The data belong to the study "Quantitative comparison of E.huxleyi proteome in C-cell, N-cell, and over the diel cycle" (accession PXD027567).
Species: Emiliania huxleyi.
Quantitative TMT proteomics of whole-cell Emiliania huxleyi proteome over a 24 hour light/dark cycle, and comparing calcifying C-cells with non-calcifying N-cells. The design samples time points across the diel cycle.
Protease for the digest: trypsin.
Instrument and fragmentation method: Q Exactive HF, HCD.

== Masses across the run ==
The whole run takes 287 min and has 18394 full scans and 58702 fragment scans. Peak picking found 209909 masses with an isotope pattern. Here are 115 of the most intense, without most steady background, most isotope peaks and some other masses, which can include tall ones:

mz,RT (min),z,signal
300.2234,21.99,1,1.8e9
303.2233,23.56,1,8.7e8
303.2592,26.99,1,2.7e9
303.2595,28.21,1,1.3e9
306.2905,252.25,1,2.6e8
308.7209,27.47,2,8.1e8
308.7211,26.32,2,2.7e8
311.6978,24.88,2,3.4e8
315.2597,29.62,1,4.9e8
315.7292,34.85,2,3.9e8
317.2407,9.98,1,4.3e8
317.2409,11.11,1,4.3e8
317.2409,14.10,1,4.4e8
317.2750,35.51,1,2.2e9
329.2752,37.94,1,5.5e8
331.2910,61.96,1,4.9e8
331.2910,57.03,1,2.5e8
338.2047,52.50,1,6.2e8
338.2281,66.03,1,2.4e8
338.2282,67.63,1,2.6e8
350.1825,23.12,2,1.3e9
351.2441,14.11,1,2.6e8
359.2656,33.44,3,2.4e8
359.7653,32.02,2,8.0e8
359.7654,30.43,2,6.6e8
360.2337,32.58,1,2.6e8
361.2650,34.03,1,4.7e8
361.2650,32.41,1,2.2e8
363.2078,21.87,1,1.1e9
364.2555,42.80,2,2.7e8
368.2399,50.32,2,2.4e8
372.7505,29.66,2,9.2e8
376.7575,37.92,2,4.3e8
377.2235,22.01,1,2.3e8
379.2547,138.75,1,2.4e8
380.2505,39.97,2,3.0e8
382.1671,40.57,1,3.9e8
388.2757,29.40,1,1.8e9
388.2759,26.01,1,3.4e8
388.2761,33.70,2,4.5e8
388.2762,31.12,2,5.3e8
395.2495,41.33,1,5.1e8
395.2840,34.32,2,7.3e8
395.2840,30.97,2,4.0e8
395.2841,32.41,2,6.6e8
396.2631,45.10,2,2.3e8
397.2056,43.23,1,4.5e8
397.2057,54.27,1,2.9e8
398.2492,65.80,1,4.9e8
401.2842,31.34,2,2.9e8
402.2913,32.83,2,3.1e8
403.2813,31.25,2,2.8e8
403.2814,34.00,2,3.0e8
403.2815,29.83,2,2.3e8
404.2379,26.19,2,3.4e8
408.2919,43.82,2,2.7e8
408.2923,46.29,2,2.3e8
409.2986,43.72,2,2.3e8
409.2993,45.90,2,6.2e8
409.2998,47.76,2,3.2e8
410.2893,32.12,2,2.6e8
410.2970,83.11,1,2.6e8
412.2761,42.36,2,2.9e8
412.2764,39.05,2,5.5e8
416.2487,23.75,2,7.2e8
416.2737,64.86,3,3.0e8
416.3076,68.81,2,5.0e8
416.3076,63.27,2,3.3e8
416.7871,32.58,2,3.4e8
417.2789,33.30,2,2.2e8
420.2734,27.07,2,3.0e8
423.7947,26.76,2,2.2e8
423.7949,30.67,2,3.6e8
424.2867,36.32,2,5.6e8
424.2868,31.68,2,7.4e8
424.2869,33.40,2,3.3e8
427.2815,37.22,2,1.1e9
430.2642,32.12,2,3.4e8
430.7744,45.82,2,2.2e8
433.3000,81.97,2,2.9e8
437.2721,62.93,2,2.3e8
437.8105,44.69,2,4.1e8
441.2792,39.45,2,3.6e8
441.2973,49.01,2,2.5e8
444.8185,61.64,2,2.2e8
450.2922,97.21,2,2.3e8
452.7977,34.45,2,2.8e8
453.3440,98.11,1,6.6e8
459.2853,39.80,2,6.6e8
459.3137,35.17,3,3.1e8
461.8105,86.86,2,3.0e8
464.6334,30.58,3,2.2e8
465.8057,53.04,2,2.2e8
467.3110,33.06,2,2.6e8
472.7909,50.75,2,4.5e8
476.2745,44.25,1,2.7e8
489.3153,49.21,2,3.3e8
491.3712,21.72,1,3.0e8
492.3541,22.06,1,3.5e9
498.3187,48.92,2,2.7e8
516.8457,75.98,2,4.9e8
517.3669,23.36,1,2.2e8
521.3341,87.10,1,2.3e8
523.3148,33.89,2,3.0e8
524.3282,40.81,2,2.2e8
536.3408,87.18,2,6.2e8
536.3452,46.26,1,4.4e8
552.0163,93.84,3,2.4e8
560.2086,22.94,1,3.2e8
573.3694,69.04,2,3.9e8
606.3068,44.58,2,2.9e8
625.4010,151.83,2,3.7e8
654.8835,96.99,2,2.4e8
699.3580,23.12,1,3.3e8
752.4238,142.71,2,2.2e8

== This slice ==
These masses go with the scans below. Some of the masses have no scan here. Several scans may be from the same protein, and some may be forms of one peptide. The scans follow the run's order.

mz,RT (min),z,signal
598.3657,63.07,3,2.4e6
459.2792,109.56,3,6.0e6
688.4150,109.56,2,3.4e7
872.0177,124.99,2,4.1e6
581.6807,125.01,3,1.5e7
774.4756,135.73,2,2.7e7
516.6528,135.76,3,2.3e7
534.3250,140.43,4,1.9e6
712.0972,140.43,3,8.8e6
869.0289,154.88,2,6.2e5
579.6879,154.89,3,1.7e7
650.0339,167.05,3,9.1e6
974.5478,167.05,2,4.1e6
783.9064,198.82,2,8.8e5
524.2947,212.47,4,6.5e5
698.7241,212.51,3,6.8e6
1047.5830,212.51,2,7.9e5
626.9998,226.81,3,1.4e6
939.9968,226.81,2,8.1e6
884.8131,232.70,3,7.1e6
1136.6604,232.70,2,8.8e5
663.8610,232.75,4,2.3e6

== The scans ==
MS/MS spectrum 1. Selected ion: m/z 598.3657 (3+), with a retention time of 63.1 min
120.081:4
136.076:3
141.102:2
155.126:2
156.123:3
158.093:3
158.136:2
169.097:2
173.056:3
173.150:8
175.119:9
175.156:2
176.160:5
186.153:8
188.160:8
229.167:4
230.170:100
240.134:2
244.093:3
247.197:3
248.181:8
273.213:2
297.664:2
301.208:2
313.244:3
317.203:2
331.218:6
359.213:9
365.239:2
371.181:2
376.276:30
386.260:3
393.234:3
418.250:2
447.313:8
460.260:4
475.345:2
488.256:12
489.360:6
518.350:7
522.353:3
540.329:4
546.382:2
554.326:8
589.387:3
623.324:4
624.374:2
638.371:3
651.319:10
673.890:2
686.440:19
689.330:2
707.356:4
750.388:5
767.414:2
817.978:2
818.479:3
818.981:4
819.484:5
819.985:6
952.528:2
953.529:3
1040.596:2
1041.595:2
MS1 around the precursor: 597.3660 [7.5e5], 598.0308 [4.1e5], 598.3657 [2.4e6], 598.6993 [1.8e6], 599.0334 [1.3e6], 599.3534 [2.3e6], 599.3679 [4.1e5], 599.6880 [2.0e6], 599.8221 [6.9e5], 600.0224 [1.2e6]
Ion assignments:
immonium Y	136.08
intact tag	230.17
internal PAA	240.13
a1	331.22
b1	359.21
y1	376.28
y2	447.31
a2	460.26
b2	488.26
y3	518.35
y6^2+	522.35
b5^2+	554.33
y4	589.39
a3	623.32
b7^2+	638.37
b3	651.32
b8^2+	673.89
y5	686.44
b4	750.39
Peptide: (+229.16)-EEYVK(+229.16)PAAAK(+229.16)
Confidence in the match: 99%
Protein: 60S acidic ribosomal protein P0 (EMIHUDRAFT_456254, R1D864)

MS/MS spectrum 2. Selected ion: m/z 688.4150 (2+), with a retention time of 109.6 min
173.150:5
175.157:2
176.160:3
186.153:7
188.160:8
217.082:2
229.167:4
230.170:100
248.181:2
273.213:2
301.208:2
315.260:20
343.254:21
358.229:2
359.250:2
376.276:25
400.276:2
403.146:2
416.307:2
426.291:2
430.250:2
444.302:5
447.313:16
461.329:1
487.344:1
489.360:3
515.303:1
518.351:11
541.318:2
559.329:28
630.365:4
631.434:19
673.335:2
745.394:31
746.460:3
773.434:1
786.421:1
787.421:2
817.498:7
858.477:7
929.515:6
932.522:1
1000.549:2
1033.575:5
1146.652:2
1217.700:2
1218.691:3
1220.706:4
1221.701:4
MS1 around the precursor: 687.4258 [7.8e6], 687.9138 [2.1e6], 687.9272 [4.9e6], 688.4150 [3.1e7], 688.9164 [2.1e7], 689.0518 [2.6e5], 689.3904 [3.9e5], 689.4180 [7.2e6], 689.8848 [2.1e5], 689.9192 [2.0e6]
Ion assignments:
internal TD	217.08
intact tag	230.17
a1	315.26
b1	343.25
y1-NH3	359.25
y1	376.28
internal TDAD	403.15
a2	416.31
b2-H2O	426.29
b2	444.30
y2	447.31
y3	518.35
b3-H2O	541.32
b3	559.33
b4	630.37
y4	631.43
b5	745.39
y5	746.46
y6	817.50
b6	858.48
b7	929.52
y7	932.52
b8	1000.55
y8	1033.58
Peptide: (+229.16)-ITDADLAAK(+229.16)
Confidence in the match: 99%
Protein: 60S acidic ribosomal protein P0 (EMIHUDRAFT_456254, R1D864)

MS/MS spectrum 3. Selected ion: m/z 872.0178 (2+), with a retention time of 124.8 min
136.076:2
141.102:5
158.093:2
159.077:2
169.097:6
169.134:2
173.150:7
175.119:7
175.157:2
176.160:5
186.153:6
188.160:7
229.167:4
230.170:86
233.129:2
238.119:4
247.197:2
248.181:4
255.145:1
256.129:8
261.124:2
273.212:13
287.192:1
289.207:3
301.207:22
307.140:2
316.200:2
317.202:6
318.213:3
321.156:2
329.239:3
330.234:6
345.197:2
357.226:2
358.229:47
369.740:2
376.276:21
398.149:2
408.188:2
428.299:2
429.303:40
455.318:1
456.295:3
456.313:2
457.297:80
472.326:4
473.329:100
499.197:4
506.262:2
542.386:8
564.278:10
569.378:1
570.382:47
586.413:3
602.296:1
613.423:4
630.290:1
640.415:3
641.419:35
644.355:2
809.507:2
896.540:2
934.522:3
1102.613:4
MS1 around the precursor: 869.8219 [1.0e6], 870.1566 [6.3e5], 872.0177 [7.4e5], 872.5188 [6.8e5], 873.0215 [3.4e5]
Ion assignments:
internal AP-CO	141.10
internal AS	159.08
internal AP	169.10
intact tag	230.17
internal PAS-H2O	238.12
internal PAS	256.13
a1	273.21
b1	301.21
a2	330.23
b2	358.23
y1	376.28
a3	429.30
y2-H2O	455.32
b3	457.30
y2	473.33
a4	542.39
b4	570.38
y3	586.41
a5	613.42
internal PASC(+57.02)TI	630.29
b5	641.42
b7	809.51
b8	896.54
y6	934.52
y8	1102.61
Peptide: (+229.16)-AGVIAPASC(+57.02)TIPK(+229.16)
Confidence in the match: 99%
Protein: 60S acidic ribosomal protein P0 (EMIHUDRAFT_456254, R1D864)

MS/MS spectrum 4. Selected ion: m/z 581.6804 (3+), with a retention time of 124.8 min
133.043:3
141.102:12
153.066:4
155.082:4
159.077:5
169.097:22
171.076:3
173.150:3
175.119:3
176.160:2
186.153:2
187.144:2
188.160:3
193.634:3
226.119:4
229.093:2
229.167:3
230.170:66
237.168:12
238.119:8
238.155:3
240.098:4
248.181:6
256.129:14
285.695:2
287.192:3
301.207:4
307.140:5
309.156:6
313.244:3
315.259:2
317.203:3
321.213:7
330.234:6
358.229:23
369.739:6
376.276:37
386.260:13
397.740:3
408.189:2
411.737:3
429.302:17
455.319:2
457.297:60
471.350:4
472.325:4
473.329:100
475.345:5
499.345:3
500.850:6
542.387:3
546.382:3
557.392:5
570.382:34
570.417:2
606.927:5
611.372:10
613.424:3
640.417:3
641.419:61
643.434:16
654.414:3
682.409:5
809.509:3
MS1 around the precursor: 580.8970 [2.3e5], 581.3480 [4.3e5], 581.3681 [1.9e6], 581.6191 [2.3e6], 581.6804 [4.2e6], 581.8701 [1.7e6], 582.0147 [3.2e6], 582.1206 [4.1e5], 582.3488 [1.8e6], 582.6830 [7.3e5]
The same neutral mass as scan 3, at another charge and at about the same time. Recurring here: that scan's b1, b2, b3, b4, b5, b7, y1 and y2.
Ion assignments:
immonium C(cam)	133.04
internal AP-CO	141.10
internal AS	159.08
internal AP	169.10
intact tag	230.17
y2^2+	237.17
internal PAS-H2O	238.12
internal PAS	256.13
b1	301.21
a2	330.23
b2	358.23
y1	376.28
a3	429.30
y2-H2O	455.32
b3	457.30
y2	473.33
a4	542.39
b4	570.38
a5	613.42
b5	641.42
b7	809.51
Peptide: (+229.16)-AGVIAPASC(+57.02)TIPK(+229.16)
Confidence in the match: 99%
Protein: 60S acidic ribosomal protein P0 (EMIHUDRAFT_456254, R1D864)

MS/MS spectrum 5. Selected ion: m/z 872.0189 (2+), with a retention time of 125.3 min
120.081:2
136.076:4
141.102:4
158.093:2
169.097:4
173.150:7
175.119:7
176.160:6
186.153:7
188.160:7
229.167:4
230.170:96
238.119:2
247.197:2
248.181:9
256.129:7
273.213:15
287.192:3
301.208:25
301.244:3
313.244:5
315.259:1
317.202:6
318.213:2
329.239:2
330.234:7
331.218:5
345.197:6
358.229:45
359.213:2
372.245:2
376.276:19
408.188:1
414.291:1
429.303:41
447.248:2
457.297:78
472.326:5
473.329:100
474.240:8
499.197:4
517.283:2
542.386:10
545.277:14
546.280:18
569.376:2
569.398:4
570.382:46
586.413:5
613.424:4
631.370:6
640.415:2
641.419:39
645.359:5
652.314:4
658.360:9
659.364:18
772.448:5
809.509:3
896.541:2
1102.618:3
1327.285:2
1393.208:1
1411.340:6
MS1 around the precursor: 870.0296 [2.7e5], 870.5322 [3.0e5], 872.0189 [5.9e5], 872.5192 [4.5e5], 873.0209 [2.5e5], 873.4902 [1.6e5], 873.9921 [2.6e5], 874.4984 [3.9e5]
The same precursor as scan 3. Shared peaks include that scan's b4, b5, b7, b8, y1, y2, y3 and y8.
Ion assignments:
internal AP-CO	141.10
internal AP	169.10
intact tag	230.17
internal PAS-H2O	238.12
internal PAS	256.13
a1	273.21
b1	301.21
a2	330.23
b2	358.23
y1	376.28
a3	429.30
b3	457.30
y2	473.33
a4	542.39
b4	570.38
y3	586.41
a5	613.42
b5	641.42
b7	809.51
b8	896.54
y8	1102.62
Peptide: (+229.16)-AGVIAPASC(+57.02)TIPK(+229.16)
Confidence in the match: 99%
Protein: 60S acidic ribosomal protein P0 (EMIHUDRAFT_456254, R1D864)

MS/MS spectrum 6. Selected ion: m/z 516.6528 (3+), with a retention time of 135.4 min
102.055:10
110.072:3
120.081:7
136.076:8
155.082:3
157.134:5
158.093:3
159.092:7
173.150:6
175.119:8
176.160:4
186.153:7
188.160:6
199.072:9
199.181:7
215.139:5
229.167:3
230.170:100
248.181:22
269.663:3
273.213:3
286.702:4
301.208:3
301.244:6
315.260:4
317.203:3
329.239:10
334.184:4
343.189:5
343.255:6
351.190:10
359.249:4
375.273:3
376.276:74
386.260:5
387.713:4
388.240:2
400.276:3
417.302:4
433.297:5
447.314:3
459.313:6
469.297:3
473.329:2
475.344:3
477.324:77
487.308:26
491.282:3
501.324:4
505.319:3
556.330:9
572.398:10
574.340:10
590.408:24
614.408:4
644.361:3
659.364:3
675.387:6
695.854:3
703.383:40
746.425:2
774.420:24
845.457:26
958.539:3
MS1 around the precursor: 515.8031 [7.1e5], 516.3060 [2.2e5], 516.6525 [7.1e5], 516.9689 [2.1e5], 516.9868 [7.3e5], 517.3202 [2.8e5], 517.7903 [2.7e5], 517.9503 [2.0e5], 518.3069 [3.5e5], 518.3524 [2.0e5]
Ion assignments:
immonium E	102.06
internal LT	215.14
intact tag	230.17
y3-H2O^2+	286.70
a1	301.24
b1	329.24
y1-NH3	359.25
y1	376.28
b2	386.26
a3	459.31
b3-H2O	469.30
y2	477.32
b3	487.31
b4-H2O	556.33
y3-H2O	572.40
b4	574.34
y3	590.41
a5	675.39
b5	703.38
a6	746.43
b6	774.42
b7	845.46
b8	958.54
Peptide: (+229.16)-VGTSEAALLTK(+229.16)
Confidence in the match: 99%
Protein: 60S acidic ribosomal protein P0 (EMIHUDRAFT_456254, R1D864)

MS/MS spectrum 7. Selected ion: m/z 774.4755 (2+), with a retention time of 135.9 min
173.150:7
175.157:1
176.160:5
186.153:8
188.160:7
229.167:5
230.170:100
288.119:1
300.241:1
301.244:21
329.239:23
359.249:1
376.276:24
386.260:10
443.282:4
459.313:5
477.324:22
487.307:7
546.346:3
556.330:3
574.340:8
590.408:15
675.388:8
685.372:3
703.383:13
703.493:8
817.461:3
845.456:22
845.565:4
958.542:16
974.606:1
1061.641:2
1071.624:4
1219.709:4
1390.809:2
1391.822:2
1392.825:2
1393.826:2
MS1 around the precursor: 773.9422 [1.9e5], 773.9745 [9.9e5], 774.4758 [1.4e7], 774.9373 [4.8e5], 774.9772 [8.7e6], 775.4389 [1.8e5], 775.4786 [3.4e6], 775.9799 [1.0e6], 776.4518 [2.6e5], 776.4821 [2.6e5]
Same neutral mass as scan 6, at another charge. Recurring here: scan 6's b3, b4, b5, b7, b8, y1, y2 and y3.
Ion assignments:
intact tag	230.17
internal SEA	288.12
a1	301.24
b1	329.24
y1-NH3	359.25
y1	376.28
b2	386.26
a3	459.31
y2	477.32
b3	487.31
a4	546.35
b4-H2O	556.33
b4	574.34
y3	590.41
a5	675.39
b5-H2O	685.37
b5	703.38
y4	703.49
a7	817.46
b7	845.46
y6	845.57
b8	958.54
y7	974.61
y8	1061.64
b9	1071.62
y10	1219.71
Peptide: (+229.16)-VGTSEAALLTK(+229.16)
Confidence in the match: 99%
Protein: 60S acidic ribosomal protein P0 (EMIHUDRAFT_456254, R1D864)

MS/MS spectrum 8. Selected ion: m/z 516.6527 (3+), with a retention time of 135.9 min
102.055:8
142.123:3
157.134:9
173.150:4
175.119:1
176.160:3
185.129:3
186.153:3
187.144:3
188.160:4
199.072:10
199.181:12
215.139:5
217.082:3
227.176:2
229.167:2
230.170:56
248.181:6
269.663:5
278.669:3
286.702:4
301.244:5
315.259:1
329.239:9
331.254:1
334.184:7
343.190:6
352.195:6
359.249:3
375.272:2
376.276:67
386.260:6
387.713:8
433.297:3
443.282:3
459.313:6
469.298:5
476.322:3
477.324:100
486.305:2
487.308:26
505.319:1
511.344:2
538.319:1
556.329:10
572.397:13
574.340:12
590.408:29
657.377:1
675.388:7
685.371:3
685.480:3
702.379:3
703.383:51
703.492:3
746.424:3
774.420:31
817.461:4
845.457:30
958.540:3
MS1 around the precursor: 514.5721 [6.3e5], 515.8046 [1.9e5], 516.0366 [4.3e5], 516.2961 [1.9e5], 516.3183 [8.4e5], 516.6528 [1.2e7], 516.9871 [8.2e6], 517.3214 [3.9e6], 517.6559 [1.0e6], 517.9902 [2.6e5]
The same neutral mass as scan 7, in a different charge state and at about the same time. Recurring here: that scan's b4, b5, b7, b8, y1, y2, y3 and y4.
Ion assignments:
immonium E	102.06
internal AL-CO	157.13
internal AL	185.13
internal LT-CO	187.14
internal SE-H2O	199.07
internal LL-CO	199.18
internal LT	215.14
internal SE	217.08
internal LL	227.18
intact tag	230.17
y3-H2O^2+	286.70
a1	301.24
b1	329.24
y1-NH3	359.25
y1	376.28
b2	386.26
a3	459.31
b3-H2O	469.30
y2	477.32
b3	487.31
b4-H2O	556.33
y3-H2O	572.40
b4	574.34
y3	590.41
a5	675.39
b5-H2O	685.37
y4-H2O	685.48
b5	703.38
y4	703.49
a6	746.42
b6	774.42
a7	817.46
b7	845.46
b8	958.54
Peptide: (+229.16)-VGTSEAALLTK(+229.16)
Confidence in the match: 99%
Protein: 60S acidic ribosomal protein P0 (EMIHUDRAFT_456254, R1D864)

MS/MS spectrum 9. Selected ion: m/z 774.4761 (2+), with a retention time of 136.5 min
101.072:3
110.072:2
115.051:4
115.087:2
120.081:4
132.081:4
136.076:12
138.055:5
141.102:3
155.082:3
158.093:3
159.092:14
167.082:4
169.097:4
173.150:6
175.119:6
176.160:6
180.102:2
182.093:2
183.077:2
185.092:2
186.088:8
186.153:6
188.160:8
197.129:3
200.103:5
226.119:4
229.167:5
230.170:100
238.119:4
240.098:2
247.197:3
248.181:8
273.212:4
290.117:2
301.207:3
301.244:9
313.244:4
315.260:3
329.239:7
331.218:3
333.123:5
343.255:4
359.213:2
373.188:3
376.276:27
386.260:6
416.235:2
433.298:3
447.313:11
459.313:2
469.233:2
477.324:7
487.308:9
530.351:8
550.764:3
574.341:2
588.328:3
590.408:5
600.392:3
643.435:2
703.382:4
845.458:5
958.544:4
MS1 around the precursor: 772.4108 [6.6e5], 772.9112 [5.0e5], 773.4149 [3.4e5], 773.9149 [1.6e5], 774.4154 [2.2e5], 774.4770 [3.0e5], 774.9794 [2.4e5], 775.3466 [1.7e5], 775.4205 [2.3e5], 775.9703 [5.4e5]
Same neutral mass as scan 6, in a different charge state. Recurring here: that scan's b3, b4, b5, b7, b8, y1, y2 and y3.
Ion assignments:
intact tag	230.17
a1	301.24
b1	329.24
y1	376.28
b2	386.26
a3	459.31
y2	477.32
b3	487.31
b4	574.34
y3	590.41
b5	703.38
b7	845.46
b8	958.54
Peptide: (+229.16)-VGTSEAALLTK(+229.16)
Confidence in the match: 99%
Protein: 60S acidic ribosomal protein P0 (EMIHUDRAFT_456254, R1D864)

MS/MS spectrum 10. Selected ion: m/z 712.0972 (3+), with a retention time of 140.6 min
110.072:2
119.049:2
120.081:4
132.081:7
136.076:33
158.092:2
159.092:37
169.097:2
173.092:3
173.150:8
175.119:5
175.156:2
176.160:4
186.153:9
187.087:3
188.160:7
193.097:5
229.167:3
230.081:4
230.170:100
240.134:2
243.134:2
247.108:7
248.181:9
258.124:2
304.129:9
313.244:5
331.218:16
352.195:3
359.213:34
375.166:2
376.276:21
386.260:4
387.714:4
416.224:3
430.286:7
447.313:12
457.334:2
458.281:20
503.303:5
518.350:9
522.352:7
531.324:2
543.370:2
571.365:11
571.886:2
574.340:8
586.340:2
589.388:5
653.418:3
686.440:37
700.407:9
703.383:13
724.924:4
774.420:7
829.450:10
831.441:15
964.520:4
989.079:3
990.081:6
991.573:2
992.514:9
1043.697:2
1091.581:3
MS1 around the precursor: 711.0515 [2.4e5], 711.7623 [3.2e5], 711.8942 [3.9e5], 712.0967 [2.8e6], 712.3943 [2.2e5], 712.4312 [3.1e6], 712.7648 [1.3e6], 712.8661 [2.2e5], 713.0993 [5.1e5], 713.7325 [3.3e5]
Relative to scan 1, this peptide measures about 341.19 Da heavier. The peaks in common include scan 1's b1, y1, y2, y3, y4, y5 and y6^2+. Shifted by that mass, divided by the ion's charge: scan 1's b2 to 829.45 (b5 here), b3 to 992.51 (b6 here), b4 to 1091.58 (b7 here), b5^2+ to 724.92 (b8^2+ here).
Ion assignments:
immonium Y	136.08
internal PA	169.10
intact tag	230.17
internal PAA	240.13
internal LE	243.13
a1	331.22
b1	359.21
y1	376.28
a2	430.29
y2	447.31
internal VK(+229.16)	457.33
b2	458.28
y3	518.35
y6^2+	522.35
a3	543.37
b3	571.37
y7^2+	571.89
y4	589.39
y8^2+	653.42
y5	686.44
b4	700.41
b8^2+	724.92
b5	829.45
a6	964.52
b6	992.51
y6	1043.70
b7	1091.58
Peptide: (+229.16)-EVLEEYVK(+229.16)PAAAK(+229.16)
Confidence in the match: 99%
Protein: 60S acidic ribosomal protein P0 (EMIHUDRAFT_456254, R1D864)

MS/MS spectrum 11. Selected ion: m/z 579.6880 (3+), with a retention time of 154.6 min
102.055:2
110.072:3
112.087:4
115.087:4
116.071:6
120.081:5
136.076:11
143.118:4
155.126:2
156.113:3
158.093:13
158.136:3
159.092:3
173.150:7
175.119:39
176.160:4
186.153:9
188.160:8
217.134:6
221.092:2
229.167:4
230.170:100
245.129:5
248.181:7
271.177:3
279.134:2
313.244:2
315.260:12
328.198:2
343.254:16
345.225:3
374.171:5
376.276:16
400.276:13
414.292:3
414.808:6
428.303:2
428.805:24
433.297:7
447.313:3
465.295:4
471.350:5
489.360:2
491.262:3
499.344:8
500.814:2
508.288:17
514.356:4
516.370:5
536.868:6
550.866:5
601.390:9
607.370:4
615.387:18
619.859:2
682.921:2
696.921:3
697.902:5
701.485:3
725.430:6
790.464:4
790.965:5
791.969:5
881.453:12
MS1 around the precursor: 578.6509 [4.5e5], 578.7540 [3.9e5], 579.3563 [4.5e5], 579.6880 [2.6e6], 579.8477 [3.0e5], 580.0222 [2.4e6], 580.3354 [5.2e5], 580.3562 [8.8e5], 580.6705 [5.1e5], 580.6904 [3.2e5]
Ion assignments:
immonium E	102.06
immonium R-NH3	112.09
immonium F	120.08
immonium Y	136.08
y1-NH3	158.09
y1	175.12
internal PF-CO	217.13
internal YG	221.09
intact tag	230.17
internal PF	245.13
y2-NH3	271.18
a1	315.26
y3-NH3	328.20
b1	343.25
y3	345.23
internal PFE	374.17
b2	400.28
b4^2+	428.81
a3	471.35
y4-NH3	491.26
b3	499.34
y4	508.29
internal GVK(+229.16)	514.36
b6^2+	550.87
b7^2+	615.39
y8^2+	619.86
b8^2+	696.92
y10^2+	697.90
b9^2+	725.43
y7	881.45
Peptide: (+229.16)-LGVK(+229.16)PFEYGLR
Confidence in the match: 99%
Protein: 60S acidic ribosomal protein P0 (EMIHUDRAFT_456254, R1D864)

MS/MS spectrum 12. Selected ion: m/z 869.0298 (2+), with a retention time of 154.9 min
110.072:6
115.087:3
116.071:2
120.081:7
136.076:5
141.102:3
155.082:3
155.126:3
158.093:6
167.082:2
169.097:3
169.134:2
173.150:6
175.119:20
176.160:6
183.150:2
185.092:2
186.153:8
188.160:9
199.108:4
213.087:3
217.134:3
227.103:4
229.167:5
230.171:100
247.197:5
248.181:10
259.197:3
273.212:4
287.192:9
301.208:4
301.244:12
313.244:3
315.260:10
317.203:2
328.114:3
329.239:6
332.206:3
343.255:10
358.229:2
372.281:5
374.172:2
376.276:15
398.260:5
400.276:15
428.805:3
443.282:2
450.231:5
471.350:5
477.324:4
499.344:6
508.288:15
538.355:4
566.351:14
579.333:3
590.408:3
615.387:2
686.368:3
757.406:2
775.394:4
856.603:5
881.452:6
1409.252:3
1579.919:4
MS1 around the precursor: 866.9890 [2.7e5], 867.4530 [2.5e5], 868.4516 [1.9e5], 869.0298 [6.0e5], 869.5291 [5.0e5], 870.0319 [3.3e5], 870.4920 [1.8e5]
The same neutral mass as scan 11, in a different charge state and at about the same time. Recurring here: scan 11's b1, b2, b3, b7^2+, y1, y4 and y7.
Ion assignments:
immonium F	120.08
immonium Y	136.08
y1-NH3	158.09
y1	175.12
intact tag	230.17
a1	315.26
b1	343.26
a2	372.28
internal PFE	374.17
b2	400.28
a3	471.35
b3	499.34
y4	508.29
b7^2+	615.39
b4	856.60
y7	881.45
Peptide: (+229.16)-LGVK(+229.16)PFEYGLR
Confidence in the match: 99%
Protein: 60S acidic ribosomal protein P0 (EMIHUDRAFT_456254, R1D864)

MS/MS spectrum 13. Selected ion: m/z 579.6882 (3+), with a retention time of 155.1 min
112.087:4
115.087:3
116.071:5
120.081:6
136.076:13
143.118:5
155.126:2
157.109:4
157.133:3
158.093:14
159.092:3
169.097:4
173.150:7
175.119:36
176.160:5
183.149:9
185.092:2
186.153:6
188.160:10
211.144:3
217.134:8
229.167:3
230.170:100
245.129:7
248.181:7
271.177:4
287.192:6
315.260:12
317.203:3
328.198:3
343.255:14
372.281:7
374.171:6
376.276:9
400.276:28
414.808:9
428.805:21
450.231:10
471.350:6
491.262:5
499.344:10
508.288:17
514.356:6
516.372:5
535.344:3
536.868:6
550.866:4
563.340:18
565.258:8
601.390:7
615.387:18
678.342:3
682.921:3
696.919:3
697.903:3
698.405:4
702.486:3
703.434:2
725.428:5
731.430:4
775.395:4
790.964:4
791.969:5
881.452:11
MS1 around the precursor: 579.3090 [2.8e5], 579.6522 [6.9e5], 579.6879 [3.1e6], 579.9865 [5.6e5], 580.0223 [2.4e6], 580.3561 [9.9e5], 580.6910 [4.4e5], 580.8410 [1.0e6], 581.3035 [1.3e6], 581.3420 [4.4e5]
The same precursor as scan 11. Recurring here: scan 11's b6^2+, b7^2+, b8^2+, b9^2+, y1, y4, y7 and y10^2+.
Ion assignments:
immonium R-NH3	112.09
immonium F	120.08
immonium Y	136.08
y1-H2O	157.11
y1-NH3	158.09
y1	175.12
internal PF-CO	217.13
intact tag	230.17
internal PF	245.13
y2-NH3	271.18
a1	315.26
y3-NH3	328.20
b1	343.26
a2	372.28
internal PFE	374.17
b2	400.28
b4^2+	428.81
a3	471.35
y4-NH3	491.26
b3	499.34
y4	508.29
internal GVK(+229.16)	514.36
b6^2+	550.87
b7^2+	615.39
b8^2+	696.92
y10^2+	697.90
y10^2+ isotope	698.41
b9^2+	725.43
internal K(+229.16)PFE	731.43
y7	881.45
Peptide: (+229.16)-LGVK(+229.16)PFEYGLR
Confidence in the match: 99%
Protein: 60S acidic ribosomal protein P0 (EMIHUDRAFT_456254, R1D864)

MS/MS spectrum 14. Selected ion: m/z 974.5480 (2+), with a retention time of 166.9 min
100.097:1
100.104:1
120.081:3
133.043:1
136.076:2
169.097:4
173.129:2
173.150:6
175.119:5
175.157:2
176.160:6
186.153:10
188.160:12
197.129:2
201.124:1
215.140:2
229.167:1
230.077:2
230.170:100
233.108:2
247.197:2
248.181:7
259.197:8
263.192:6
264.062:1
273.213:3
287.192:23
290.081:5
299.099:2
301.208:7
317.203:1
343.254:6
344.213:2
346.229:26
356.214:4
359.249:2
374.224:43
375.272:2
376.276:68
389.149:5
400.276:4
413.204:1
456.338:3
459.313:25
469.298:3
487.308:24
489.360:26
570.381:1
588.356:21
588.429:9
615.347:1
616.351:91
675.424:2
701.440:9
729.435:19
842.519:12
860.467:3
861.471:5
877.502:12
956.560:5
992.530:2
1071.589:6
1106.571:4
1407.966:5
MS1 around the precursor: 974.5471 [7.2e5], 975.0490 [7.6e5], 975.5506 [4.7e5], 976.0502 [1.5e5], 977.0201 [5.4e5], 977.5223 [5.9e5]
Ion assignments:
immonium C(cam)	133.04
internal SI-CO	173.13
internal SI	201.12
internal ND	230.08
intact tag	230.17
a1	259.20
b1	287.19
internal C(+57.02)E	290.08
a2	346.23
b2-H2O	356.21
y1-NH3	359.25
b2	374.22
y1	376.28
internal C(+57.02)EV	389.15
a3	459.31
b3-H2O	469.30
b3	487.31
y2	489.36
a4	588.36
y3	588.43
b4	616.35
a5	701.44
b5	729.44
b6	842.52
y5-NH3	860.47
y5	877.50
b7	956.56
y6	992.53
b8	1071.59
y7	1106.57
Peptide: (+229.16)-GSIEIINDC(+57.02)EVIK(+229.16)
Confidence in the match: 99%
Protein: 60S acidic ribosomal protein P0 (EMIHUDRAFT_456254, R1D864)

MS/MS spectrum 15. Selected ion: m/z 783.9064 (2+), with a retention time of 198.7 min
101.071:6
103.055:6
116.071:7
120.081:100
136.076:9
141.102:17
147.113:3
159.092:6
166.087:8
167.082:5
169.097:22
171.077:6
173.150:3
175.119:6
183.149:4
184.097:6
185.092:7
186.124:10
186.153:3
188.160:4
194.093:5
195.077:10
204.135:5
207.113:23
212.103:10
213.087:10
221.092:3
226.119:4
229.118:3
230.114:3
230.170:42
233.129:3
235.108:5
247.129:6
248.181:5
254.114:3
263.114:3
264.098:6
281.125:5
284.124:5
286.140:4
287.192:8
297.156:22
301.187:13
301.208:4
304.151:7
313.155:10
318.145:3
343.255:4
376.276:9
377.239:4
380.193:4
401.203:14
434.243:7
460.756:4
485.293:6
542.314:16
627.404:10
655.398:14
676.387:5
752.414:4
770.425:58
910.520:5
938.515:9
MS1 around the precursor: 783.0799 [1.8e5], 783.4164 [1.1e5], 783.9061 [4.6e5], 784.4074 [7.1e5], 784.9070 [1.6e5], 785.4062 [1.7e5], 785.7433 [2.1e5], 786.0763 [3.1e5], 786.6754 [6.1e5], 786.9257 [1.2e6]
Ion assignments:
immonium Q	101.07
immonium F	120.08
y1	166.09
intact tag	230.17
internal DPA	284.12
internal GLD	286.14
b1	287.19
internal PAQ	297.16
y2	313.16
b3	485.29
b4	542.31
a5	627.40
b5	655.40
b6-H2O	752.41
b6	770.43
a8	910.52
b8	938.52
Peptide: (+229.16)-GPTGLDPAQTSFF
Confidence in the match: 99%
Protein: 60S acidic ribosomal protein P0 (EMIHUDRAFT_456254, R1D864)

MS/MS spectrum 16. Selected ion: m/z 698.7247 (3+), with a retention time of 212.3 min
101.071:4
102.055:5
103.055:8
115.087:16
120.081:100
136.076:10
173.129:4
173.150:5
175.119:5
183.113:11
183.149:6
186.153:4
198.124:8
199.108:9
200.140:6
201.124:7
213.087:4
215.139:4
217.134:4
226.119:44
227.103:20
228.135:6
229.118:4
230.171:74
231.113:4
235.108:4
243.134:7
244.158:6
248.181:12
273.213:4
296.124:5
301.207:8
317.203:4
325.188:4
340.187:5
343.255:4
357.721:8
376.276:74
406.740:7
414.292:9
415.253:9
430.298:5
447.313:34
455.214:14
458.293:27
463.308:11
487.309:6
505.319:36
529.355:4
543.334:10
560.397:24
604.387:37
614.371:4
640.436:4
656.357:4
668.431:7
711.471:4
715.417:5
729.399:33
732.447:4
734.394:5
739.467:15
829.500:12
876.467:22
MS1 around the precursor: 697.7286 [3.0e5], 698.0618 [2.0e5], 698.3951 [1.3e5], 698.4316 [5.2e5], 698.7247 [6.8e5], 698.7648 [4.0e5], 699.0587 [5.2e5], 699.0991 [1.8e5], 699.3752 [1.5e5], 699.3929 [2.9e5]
Ion assignments:
immonium Q	101.07
immonium E	102.06
immonium F	120.08
internal PQ-CO	198.12
internal QV-CO	200.14
internal VE-CO	201.12
internal LE-CO	215.14
internal PQ	226.12
internal QV	228.14
internal VE	229.12
intact tag	230.17
internal LE	243.13
y2-H2O^2+	244.16
a1	273.21
b1	301.21
internal PQV	325.19
y4-H2O^2+	357.72
y1	376.28
y5-NH3^2+	406.74
b2	414.29
y5^2+	415.25
y2-H2O	487.31
y2	505.32
b3	543.33
y3	604.39
b4	614.37
y4-NH3	715.42
b5	729.40
y4	732.45
y5	829.50
b6	876.47
Peptide: (+229.16)-ALEADFIEFPQVEK(+229.16)
Confidence in the match: 99%
Protein: 60S acidic ribosomal protein P0 (EMIHUDRAFT_456254, R1D864)

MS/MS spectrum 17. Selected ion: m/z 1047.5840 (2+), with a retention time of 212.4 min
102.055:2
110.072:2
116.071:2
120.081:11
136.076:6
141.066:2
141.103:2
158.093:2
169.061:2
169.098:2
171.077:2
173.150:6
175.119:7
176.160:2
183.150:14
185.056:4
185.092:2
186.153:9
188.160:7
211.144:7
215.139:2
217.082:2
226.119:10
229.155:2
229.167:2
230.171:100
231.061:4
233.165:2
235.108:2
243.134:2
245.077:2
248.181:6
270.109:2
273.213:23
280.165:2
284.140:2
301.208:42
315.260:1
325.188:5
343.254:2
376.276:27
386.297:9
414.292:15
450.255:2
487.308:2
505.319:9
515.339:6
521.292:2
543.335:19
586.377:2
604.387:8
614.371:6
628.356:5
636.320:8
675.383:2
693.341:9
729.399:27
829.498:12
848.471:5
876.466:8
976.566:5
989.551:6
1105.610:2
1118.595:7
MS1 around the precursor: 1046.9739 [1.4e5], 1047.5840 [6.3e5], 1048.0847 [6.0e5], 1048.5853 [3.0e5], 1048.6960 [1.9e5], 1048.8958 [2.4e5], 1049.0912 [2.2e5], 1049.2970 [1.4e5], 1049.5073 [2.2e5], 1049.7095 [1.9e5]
Same neutral mass as scan 16, at another charge and at about the same time. Recurring here: that scan's b3, b4, b5, b6, y1, y2, y3 and y5.
Ion assignments:
immonium E	102.06
immonium F	120.08
internal LE-CO	215.14
internal PQ	226.12
intact tag	230.17
internal LE	243.13
a1	273.21
b1	301.21
internal PQV	325.19
y1	376.28
a2	386.30
b2	414.29
y2-H2O	487.31
y2	505.32
a3	515.34
b3	543.34
y3-H2O	586.38
y3	604.39
b4	614.37
b5	729.40
y5	829.50
a6	848.47
b6	876.47
y6	976.57
b7	989.55
y7	1105.61
b8	1118.60
Peptide: (+229.16)-ALEADFIEFPQVEK(+229.16)
Confidence in the match: 99%
Protein: 60S acidic ribosomal protein P0 (EMIHUDRAFT_456254, R1D864)

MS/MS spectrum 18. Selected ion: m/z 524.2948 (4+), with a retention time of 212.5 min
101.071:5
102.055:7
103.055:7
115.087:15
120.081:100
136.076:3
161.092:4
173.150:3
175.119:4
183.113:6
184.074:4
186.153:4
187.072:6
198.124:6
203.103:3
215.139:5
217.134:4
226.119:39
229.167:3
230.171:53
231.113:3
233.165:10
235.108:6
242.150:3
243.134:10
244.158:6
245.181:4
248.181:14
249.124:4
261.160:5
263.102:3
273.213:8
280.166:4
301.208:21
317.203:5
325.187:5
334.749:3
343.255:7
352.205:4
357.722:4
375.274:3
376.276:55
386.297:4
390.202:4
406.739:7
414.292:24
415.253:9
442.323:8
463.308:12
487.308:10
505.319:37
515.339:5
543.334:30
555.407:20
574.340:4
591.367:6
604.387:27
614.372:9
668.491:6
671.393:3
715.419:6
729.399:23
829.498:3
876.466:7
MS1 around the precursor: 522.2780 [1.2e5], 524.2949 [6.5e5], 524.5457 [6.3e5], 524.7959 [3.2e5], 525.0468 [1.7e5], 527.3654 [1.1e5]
Same neutral mass as scan 16, in a different charge state and at about the same time. Shared peaks include scan 16's b4, b5, b6, y1, y2, y3, y5 and y5^2+.
Ion assignments:
immonium Q	101.07
immonium E	102.06
immonium F	120.08
internal AD	187.07
internal PQ-CO	198.12
internal LE-CO	215.14
internal PQ	226.12
intact tag	230.17
internal FI-CO	233.17
internal DF-CO	235.11
internal LE	243.13
y2-H2O^2+	244.16
internal FI	261.16
internal DF	263.10
a1	273.21
b1	301.21
internal PQV	325.19
y4-H2O^2+	357.72
y1	376.28
a2	386.30
internal FIE	390.20
y5-NH3^2+	406.74
b2	414.29
y5^2+	415.25
y2-H2O	487.31
y2	505.32
a3	515.34
b3	543.33
y3	604.39
b4	614.37
y4-NH3	715.42
b5	729.40
y5	829.50
b6	876.47
Peptide: (+229.16)-ALEADFIEFPQVEK(+229.16)
Confidence in the match: 99%
Protein: 60S acidic ribosomal protein P0 (EMIHUDRAFT_456254, R1D864)

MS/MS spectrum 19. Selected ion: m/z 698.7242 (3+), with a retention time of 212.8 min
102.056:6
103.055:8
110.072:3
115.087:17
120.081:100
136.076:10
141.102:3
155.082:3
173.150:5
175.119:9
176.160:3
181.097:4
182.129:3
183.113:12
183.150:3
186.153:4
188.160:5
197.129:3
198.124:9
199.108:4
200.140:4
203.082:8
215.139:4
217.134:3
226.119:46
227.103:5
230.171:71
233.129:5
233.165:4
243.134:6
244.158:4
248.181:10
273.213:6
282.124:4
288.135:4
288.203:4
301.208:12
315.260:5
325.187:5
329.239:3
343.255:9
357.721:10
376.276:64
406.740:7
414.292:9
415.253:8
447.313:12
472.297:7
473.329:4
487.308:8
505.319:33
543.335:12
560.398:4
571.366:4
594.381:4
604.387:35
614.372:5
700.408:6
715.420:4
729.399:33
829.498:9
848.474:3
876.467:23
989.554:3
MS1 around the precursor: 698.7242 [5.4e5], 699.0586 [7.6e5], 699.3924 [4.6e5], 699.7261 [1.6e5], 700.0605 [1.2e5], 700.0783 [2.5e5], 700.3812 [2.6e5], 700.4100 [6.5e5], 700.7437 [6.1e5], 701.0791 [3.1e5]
Same neutral mass as scan 18, at another charge and at about the same time. Recurring here: scan 18's b4, b5, b6, y1, y2, y3, y5 and y5^2+.
Ion assignments:
immonium E	102.06
immonium F	120.08
internal PQ-CO	198.12
internal LE-CO	215.14
internal PQ	226.12
intact tag	230.17
internal LE	243.13
y2-H2O^2+	244.16
a1	273.21
b1	301.21
internal PQV	325.19
y4-H2O^2+	357.72
y1	376.28
y5-NH3^2+	406.74
b2	414.29
y5^2+	415.25
y2-H2O	487.31
y2	505.32
b3	543.34
y3	604.39
b4	614.37
y4-NH3	715.42
b5	729.40
y5	829.50
a6	848.47
b6	876.47
b7	989.55
Peptide: (+229.16)-ALEADFIEFPQVEK(+229.16)
Confidence in the match: 99%
Protein: 60S acidic ribosomal protein P0 (EMIHUDRAFT_456254, R1D864)

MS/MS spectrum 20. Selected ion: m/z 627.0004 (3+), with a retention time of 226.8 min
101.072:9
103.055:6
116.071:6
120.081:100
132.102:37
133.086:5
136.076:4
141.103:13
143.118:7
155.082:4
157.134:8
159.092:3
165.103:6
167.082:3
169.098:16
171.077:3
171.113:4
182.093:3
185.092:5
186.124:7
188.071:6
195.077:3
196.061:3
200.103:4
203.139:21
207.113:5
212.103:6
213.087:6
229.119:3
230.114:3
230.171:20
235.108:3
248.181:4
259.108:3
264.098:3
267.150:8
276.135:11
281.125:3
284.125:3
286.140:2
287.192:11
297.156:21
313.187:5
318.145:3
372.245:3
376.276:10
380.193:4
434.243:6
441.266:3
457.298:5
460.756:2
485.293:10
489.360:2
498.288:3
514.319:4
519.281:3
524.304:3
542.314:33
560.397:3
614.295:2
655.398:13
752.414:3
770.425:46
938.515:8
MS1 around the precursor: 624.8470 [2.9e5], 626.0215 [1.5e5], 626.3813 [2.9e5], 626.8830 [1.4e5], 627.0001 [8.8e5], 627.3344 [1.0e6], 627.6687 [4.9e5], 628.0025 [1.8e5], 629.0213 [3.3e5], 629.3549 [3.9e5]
Relative to scan 15, the neutral mass is about 312.18 Da heavier. Recurring here: scan 15's b1, b3, b4, b5, b6 and b8.
Ion assignments:
immonium Q	101.07
immonium F	120.08
y1	132.10
internal PA-CO	141.10
internal GL-CO	143.12
internal PA	169.10
internal GL	171.11
internal DP-CO	185.09
internal AQ	200.10
y2	203.14
internal SF-CO	207.11
internal QT-H2O	212.10
internal DP	213.09
internal LD	229.12
internal QT	230.11
intact tag	230.17
internal SF	235.11
internal FQ	276.14
internal DPA	284.13
internal GLD	286.14
b1	287.19
internal PAQ	297.16
y3-H2O	313.19
a3	457.30
b3	485.29
a4	514.32
b4-H2O	524.30
b4	542.31
b5	655.40
b6-H2O	752.41
b6	770.43
b8	938.52
Peptide: (+229.16)-GPTGLDPAQTSFFQAL
Confidence in the match: 99%
Protein: 60S acidic ribosomal protein P0 (EMIHUDRAFT_456254, R1D864)

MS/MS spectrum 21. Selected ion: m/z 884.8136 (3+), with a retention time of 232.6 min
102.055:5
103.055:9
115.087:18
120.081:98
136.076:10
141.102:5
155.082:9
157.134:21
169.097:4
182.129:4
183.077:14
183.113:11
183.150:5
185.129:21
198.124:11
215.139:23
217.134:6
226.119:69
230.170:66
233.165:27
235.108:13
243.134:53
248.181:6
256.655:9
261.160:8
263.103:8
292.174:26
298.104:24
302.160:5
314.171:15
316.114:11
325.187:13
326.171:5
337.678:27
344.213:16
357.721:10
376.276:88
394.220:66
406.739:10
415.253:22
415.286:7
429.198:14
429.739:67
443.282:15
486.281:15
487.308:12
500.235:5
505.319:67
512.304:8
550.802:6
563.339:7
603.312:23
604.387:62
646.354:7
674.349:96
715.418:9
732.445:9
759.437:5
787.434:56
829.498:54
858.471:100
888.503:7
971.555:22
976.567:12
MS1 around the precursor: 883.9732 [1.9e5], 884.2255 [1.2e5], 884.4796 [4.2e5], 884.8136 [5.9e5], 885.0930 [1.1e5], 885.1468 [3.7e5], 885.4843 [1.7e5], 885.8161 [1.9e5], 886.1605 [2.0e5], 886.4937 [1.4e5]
Ion assignments:
immonium E	102.06
immonium F	120.08
internal AL-CO	157.13
internal AL	185.13
internal PQ-CO	198.12
internal LE-CO	215.14
internal PQ	226.12
intact tag	230.17
internal FI-CO	233.17
internal DF-CO	235.11
internal LE	243.13
internal FI	261.16
internal DF	263.10
internal EAD-H2O	298.10
internal ALE	314.17
internal EAD	316.11
internal PQV	325.19
b1	344.21
y4-H2O^2+	357.72
y1	376.28
y5-NH3^2+	406.74
y5^2+	415.25
a2	415.29
internal LEAD	429.20
b2	443.28
y2-H2O	487.31
y2	505.32
b3	603.31
y3	604.39
a4	646.35
b4	674.35
y4-NH3	715.42
y4	732.45
a5	759.44
b5	787.43
y5	829.50
b6	858.47
b7	971.56
y6	976.57
Peptide: (+229.16)-NVC(+57.02)ALALEADFIEFPQVEK(+229.16) selected as M+1
Confidence in the match: 99%
Protein: 60S acidic ribosomal protein P0 (EMIHUDRAFT_456254, R1D864)

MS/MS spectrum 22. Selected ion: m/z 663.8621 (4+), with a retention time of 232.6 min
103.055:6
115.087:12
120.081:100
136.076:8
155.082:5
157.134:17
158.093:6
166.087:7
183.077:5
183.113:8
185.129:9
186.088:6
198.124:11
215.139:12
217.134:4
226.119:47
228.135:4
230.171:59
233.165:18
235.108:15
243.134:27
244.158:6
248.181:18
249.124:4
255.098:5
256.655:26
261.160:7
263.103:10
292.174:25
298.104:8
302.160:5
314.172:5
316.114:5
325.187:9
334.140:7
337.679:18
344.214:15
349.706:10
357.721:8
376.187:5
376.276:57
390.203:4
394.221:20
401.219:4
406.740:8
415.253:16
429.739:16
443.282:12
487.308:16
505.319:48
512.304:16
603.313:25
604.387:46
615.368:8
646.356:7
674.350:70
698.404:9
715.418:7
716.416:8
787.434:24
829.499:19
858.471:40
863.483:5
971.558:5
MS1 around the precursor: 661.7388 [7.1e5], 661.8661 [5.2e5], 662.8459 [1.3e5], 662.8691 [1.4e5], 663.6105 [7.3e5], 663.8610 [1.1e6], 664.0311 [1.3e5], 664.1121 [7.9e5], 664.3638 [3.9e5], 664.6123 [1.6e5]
Ion assignments:
immonium F	120.08
internal AL-CO	157.13
internal AL	185.13
internal PQ-CO	198.12
internal LE-CO	215.14
internal PQ	226.12
internal QV	228.14
intact tag	230.17
internal FI-CO	233.17
internal DF-CO	235.11
internal LE	243.13
y2-H2O^2+	244.16
internal FI	261.16
internal DF	263.10
internal EAD-H2O	298.10
internal ALE	314.17
internal EAD	316.11
internal PQV	325.19
internal ADF	334.14
b1	344.21
y4-H2O^2+	357.72
internal DFI	376.19
y1	376.28
internal FIE	390.20
y5-NH3^2+	406.74
y5^2+	415.25
b2	443.28
y2-H2O	487.31
y2	505.32
b3	603.31
y3	604.39
a4	646.36
b4	674.35
y4-NH3	715.42
y4-NH3 isotope	716.42
b5	787.43
y5	829.50
b6	858.47
b7	971.56
Peptide: (+229.16)-NVC(+57.02)ALALEADFIEFPQVEK(+229.16) selected as M+1
Confidence in the match: 99%
Protein: 60S acidic ribosomal protein P0 (EMIHUDRAFT_456254, R1D864)

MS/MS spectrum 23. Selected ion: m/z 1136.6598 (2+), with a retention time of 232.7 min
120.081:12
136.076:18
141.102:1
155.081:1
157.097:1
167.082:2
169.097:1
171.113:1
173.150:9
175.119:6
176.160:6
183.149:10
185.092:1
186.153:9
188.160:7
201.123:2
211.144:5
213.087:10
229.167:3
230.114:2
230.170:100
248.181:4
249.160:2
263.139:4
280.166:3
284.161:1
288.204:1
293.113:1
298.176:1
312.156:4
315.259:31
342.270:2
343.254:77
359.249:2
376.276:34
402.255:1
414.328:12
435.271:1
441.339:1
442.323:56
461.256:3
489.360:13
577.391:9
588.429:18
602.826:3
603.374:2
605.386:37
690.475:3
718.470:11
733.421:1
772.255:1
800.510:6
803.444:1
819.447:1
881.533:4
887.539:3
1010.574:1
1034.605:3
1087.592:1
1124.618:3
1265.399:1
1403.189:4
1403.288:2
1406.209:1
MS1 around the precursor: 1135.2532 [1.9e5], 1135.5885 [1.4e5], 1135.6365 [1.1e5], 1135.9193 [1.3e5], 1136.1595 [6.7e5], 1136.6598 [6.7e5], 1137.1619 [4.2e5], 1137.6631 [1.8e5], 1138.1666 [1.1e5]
Ion assignments:
immonium F	120.08
immonium Y	136.08
internal SP-CO	157.10
internal SP-H2O	167.08
internal GI	171.11
internal SP	185.09
internal PD	213.09
intact tag	230.17
internal VY	263.14
internal YE	293.11
internal PDV	312.16
a1	315.26
b1	343.25
y1-NH3	359.25
y1	376.28
a2	414.33
b2	442.32
y2	489.36
a3	577.39
y3	588.43
b3	605.39
a4	690.48
b4	718.47
y5	800.51
b5	881.53
y6	887.54
b6	1010.57
y7	1034.61
b8	1124.62
Peptide: (+229.16)-LVYIYEGGIFSPDVLK(+229.16) selected as M+1
Confidence in the match: 99%
Protein: 60S acidic ribosomal protein P0 (EMIHUDRAFT_456254, R1D864)

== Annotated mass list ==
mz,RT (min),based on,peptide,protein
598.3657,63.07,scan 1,(+229.16)-EEYVK(+229.16)PAAAK(+229.16),60S acidic ribosomal protein P0 (R1D864)
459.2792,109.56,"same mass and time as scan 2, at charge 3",(+229.16)-ITDADLAAK(+229.16),60S acidic ribosomal protein P0 (R1D864)
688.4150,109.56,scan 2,(+229.16)-ITDADLAAK(+229.16),60S acidic ribosomal protein P0 (R1D864)
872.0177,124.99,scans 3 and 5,(+229.16)-AGVIAPASC(+57.02)TIPK(+229.16),60S acidic ribosomal protein P0 (R1D864)
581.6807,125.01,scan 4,(+229.16)-AGVIAPASC(+57.02)TIPK(+229.16),60S acidic ribosomal protein P0 (R1D864)
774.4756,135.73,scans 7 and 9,(+229.16)-VGTSEAALLTK(+229.16),60S acidic ribosomal protein P0 (R1D864)
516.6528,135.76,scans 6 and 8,(+229.16)-VGTSEAALLTK(+229.16),60S acidic ribosomal protein P0 (R1D864)
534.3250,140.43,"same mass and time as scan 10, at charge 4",(+229.16)-EVLEEYVK(+229.16)PAAAK(+229.16),60S acidic ribosomal protein P0 (R1D864)
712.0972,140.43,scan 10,(+229.16)-EVLEEYVK(+229.16)PAAAK(+229.16),60S acidic ribosomal protein P0 (R1D864)
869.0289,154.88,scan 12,(+229.16)-LGVK(+229.16)PFEYGLR,60S acidic ribosomal protein P0 (R1D864)
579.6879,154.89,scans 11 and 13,(+229.16)-LGVK(+229.16)PFEYGLR,60S acidic ribosomal protein P0 (R1D864)
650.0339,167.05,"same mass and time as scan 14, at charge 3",(+229.16)-GSIEIINDC(+57.02)EVIK(+229.16),60S acidic ribosomal protein P0 (R1D864)
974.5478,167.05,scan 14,(+229.16)-GSIEIINDC(+57.02)EVIK(+229.16),60S acidic ribosomal protein P0 (R1D864)
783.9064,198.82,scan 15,(+229.16)-GPTGLDPAQTSFF,60S acidic ribosomal protein P0 (R1D864)
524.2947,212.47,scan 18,(+229.16)-ALEADFIEFPQVEK(+229.16),60S acidic ribosomal protein P0 (R1D864)
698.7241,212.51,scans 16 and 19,(+229.16)-ALEADFIEFPQVEK(+229.16),60S acidic ribosomal protein P0 (R1D864)
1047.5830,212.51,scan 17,(+229.16)-ALEADFIEFPQVEK(+229.16),60S acidic ribosomal protein P0 (R1D864)
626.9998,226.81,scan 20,(+229.16)-GPTGLDPAQTSFFQAL,60S acidic ribosomal protein P0 (R1D864)
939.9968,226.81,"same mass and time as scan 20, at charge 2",(+229.16)-GPTGLDPAQTSFFQAL,60S acidic ribosomal protein P0 (R1D864)
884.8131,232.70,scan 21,(+229.16)-NVC(+57.02)ALALEADFIEFPQVEK(+229.16) selected as M+1,60S acidic ribosomal protein P0 (R1D864)
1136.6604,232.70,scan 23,(+229.16)-LVYIYEGGIFSPDVLK(+229.16) selected as M+1,60S acidic ribosomal protein P0 (R1D864)
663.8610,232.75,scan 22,(+229.16)-NVC(+57.02)ALALEADFIEFPQVEK(+229.16) selected as M+1,60S acidic ribosomal protein P0 (R1D864)

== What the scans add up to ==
- Scans 1, 2, 3, 4, 5, 6, 7, 8, 9, 10, 11, 12, 13, 14, 15, 16, 17, 18, 19, 20, 21, 22 and 23: 12 peptides of 60S acidic ribosomal protein P0 (EMIHUDRAFT_456254, R1D864). These scans cover residues 101-142, 151-163, 168-214 and 247-265 of its 317 residues.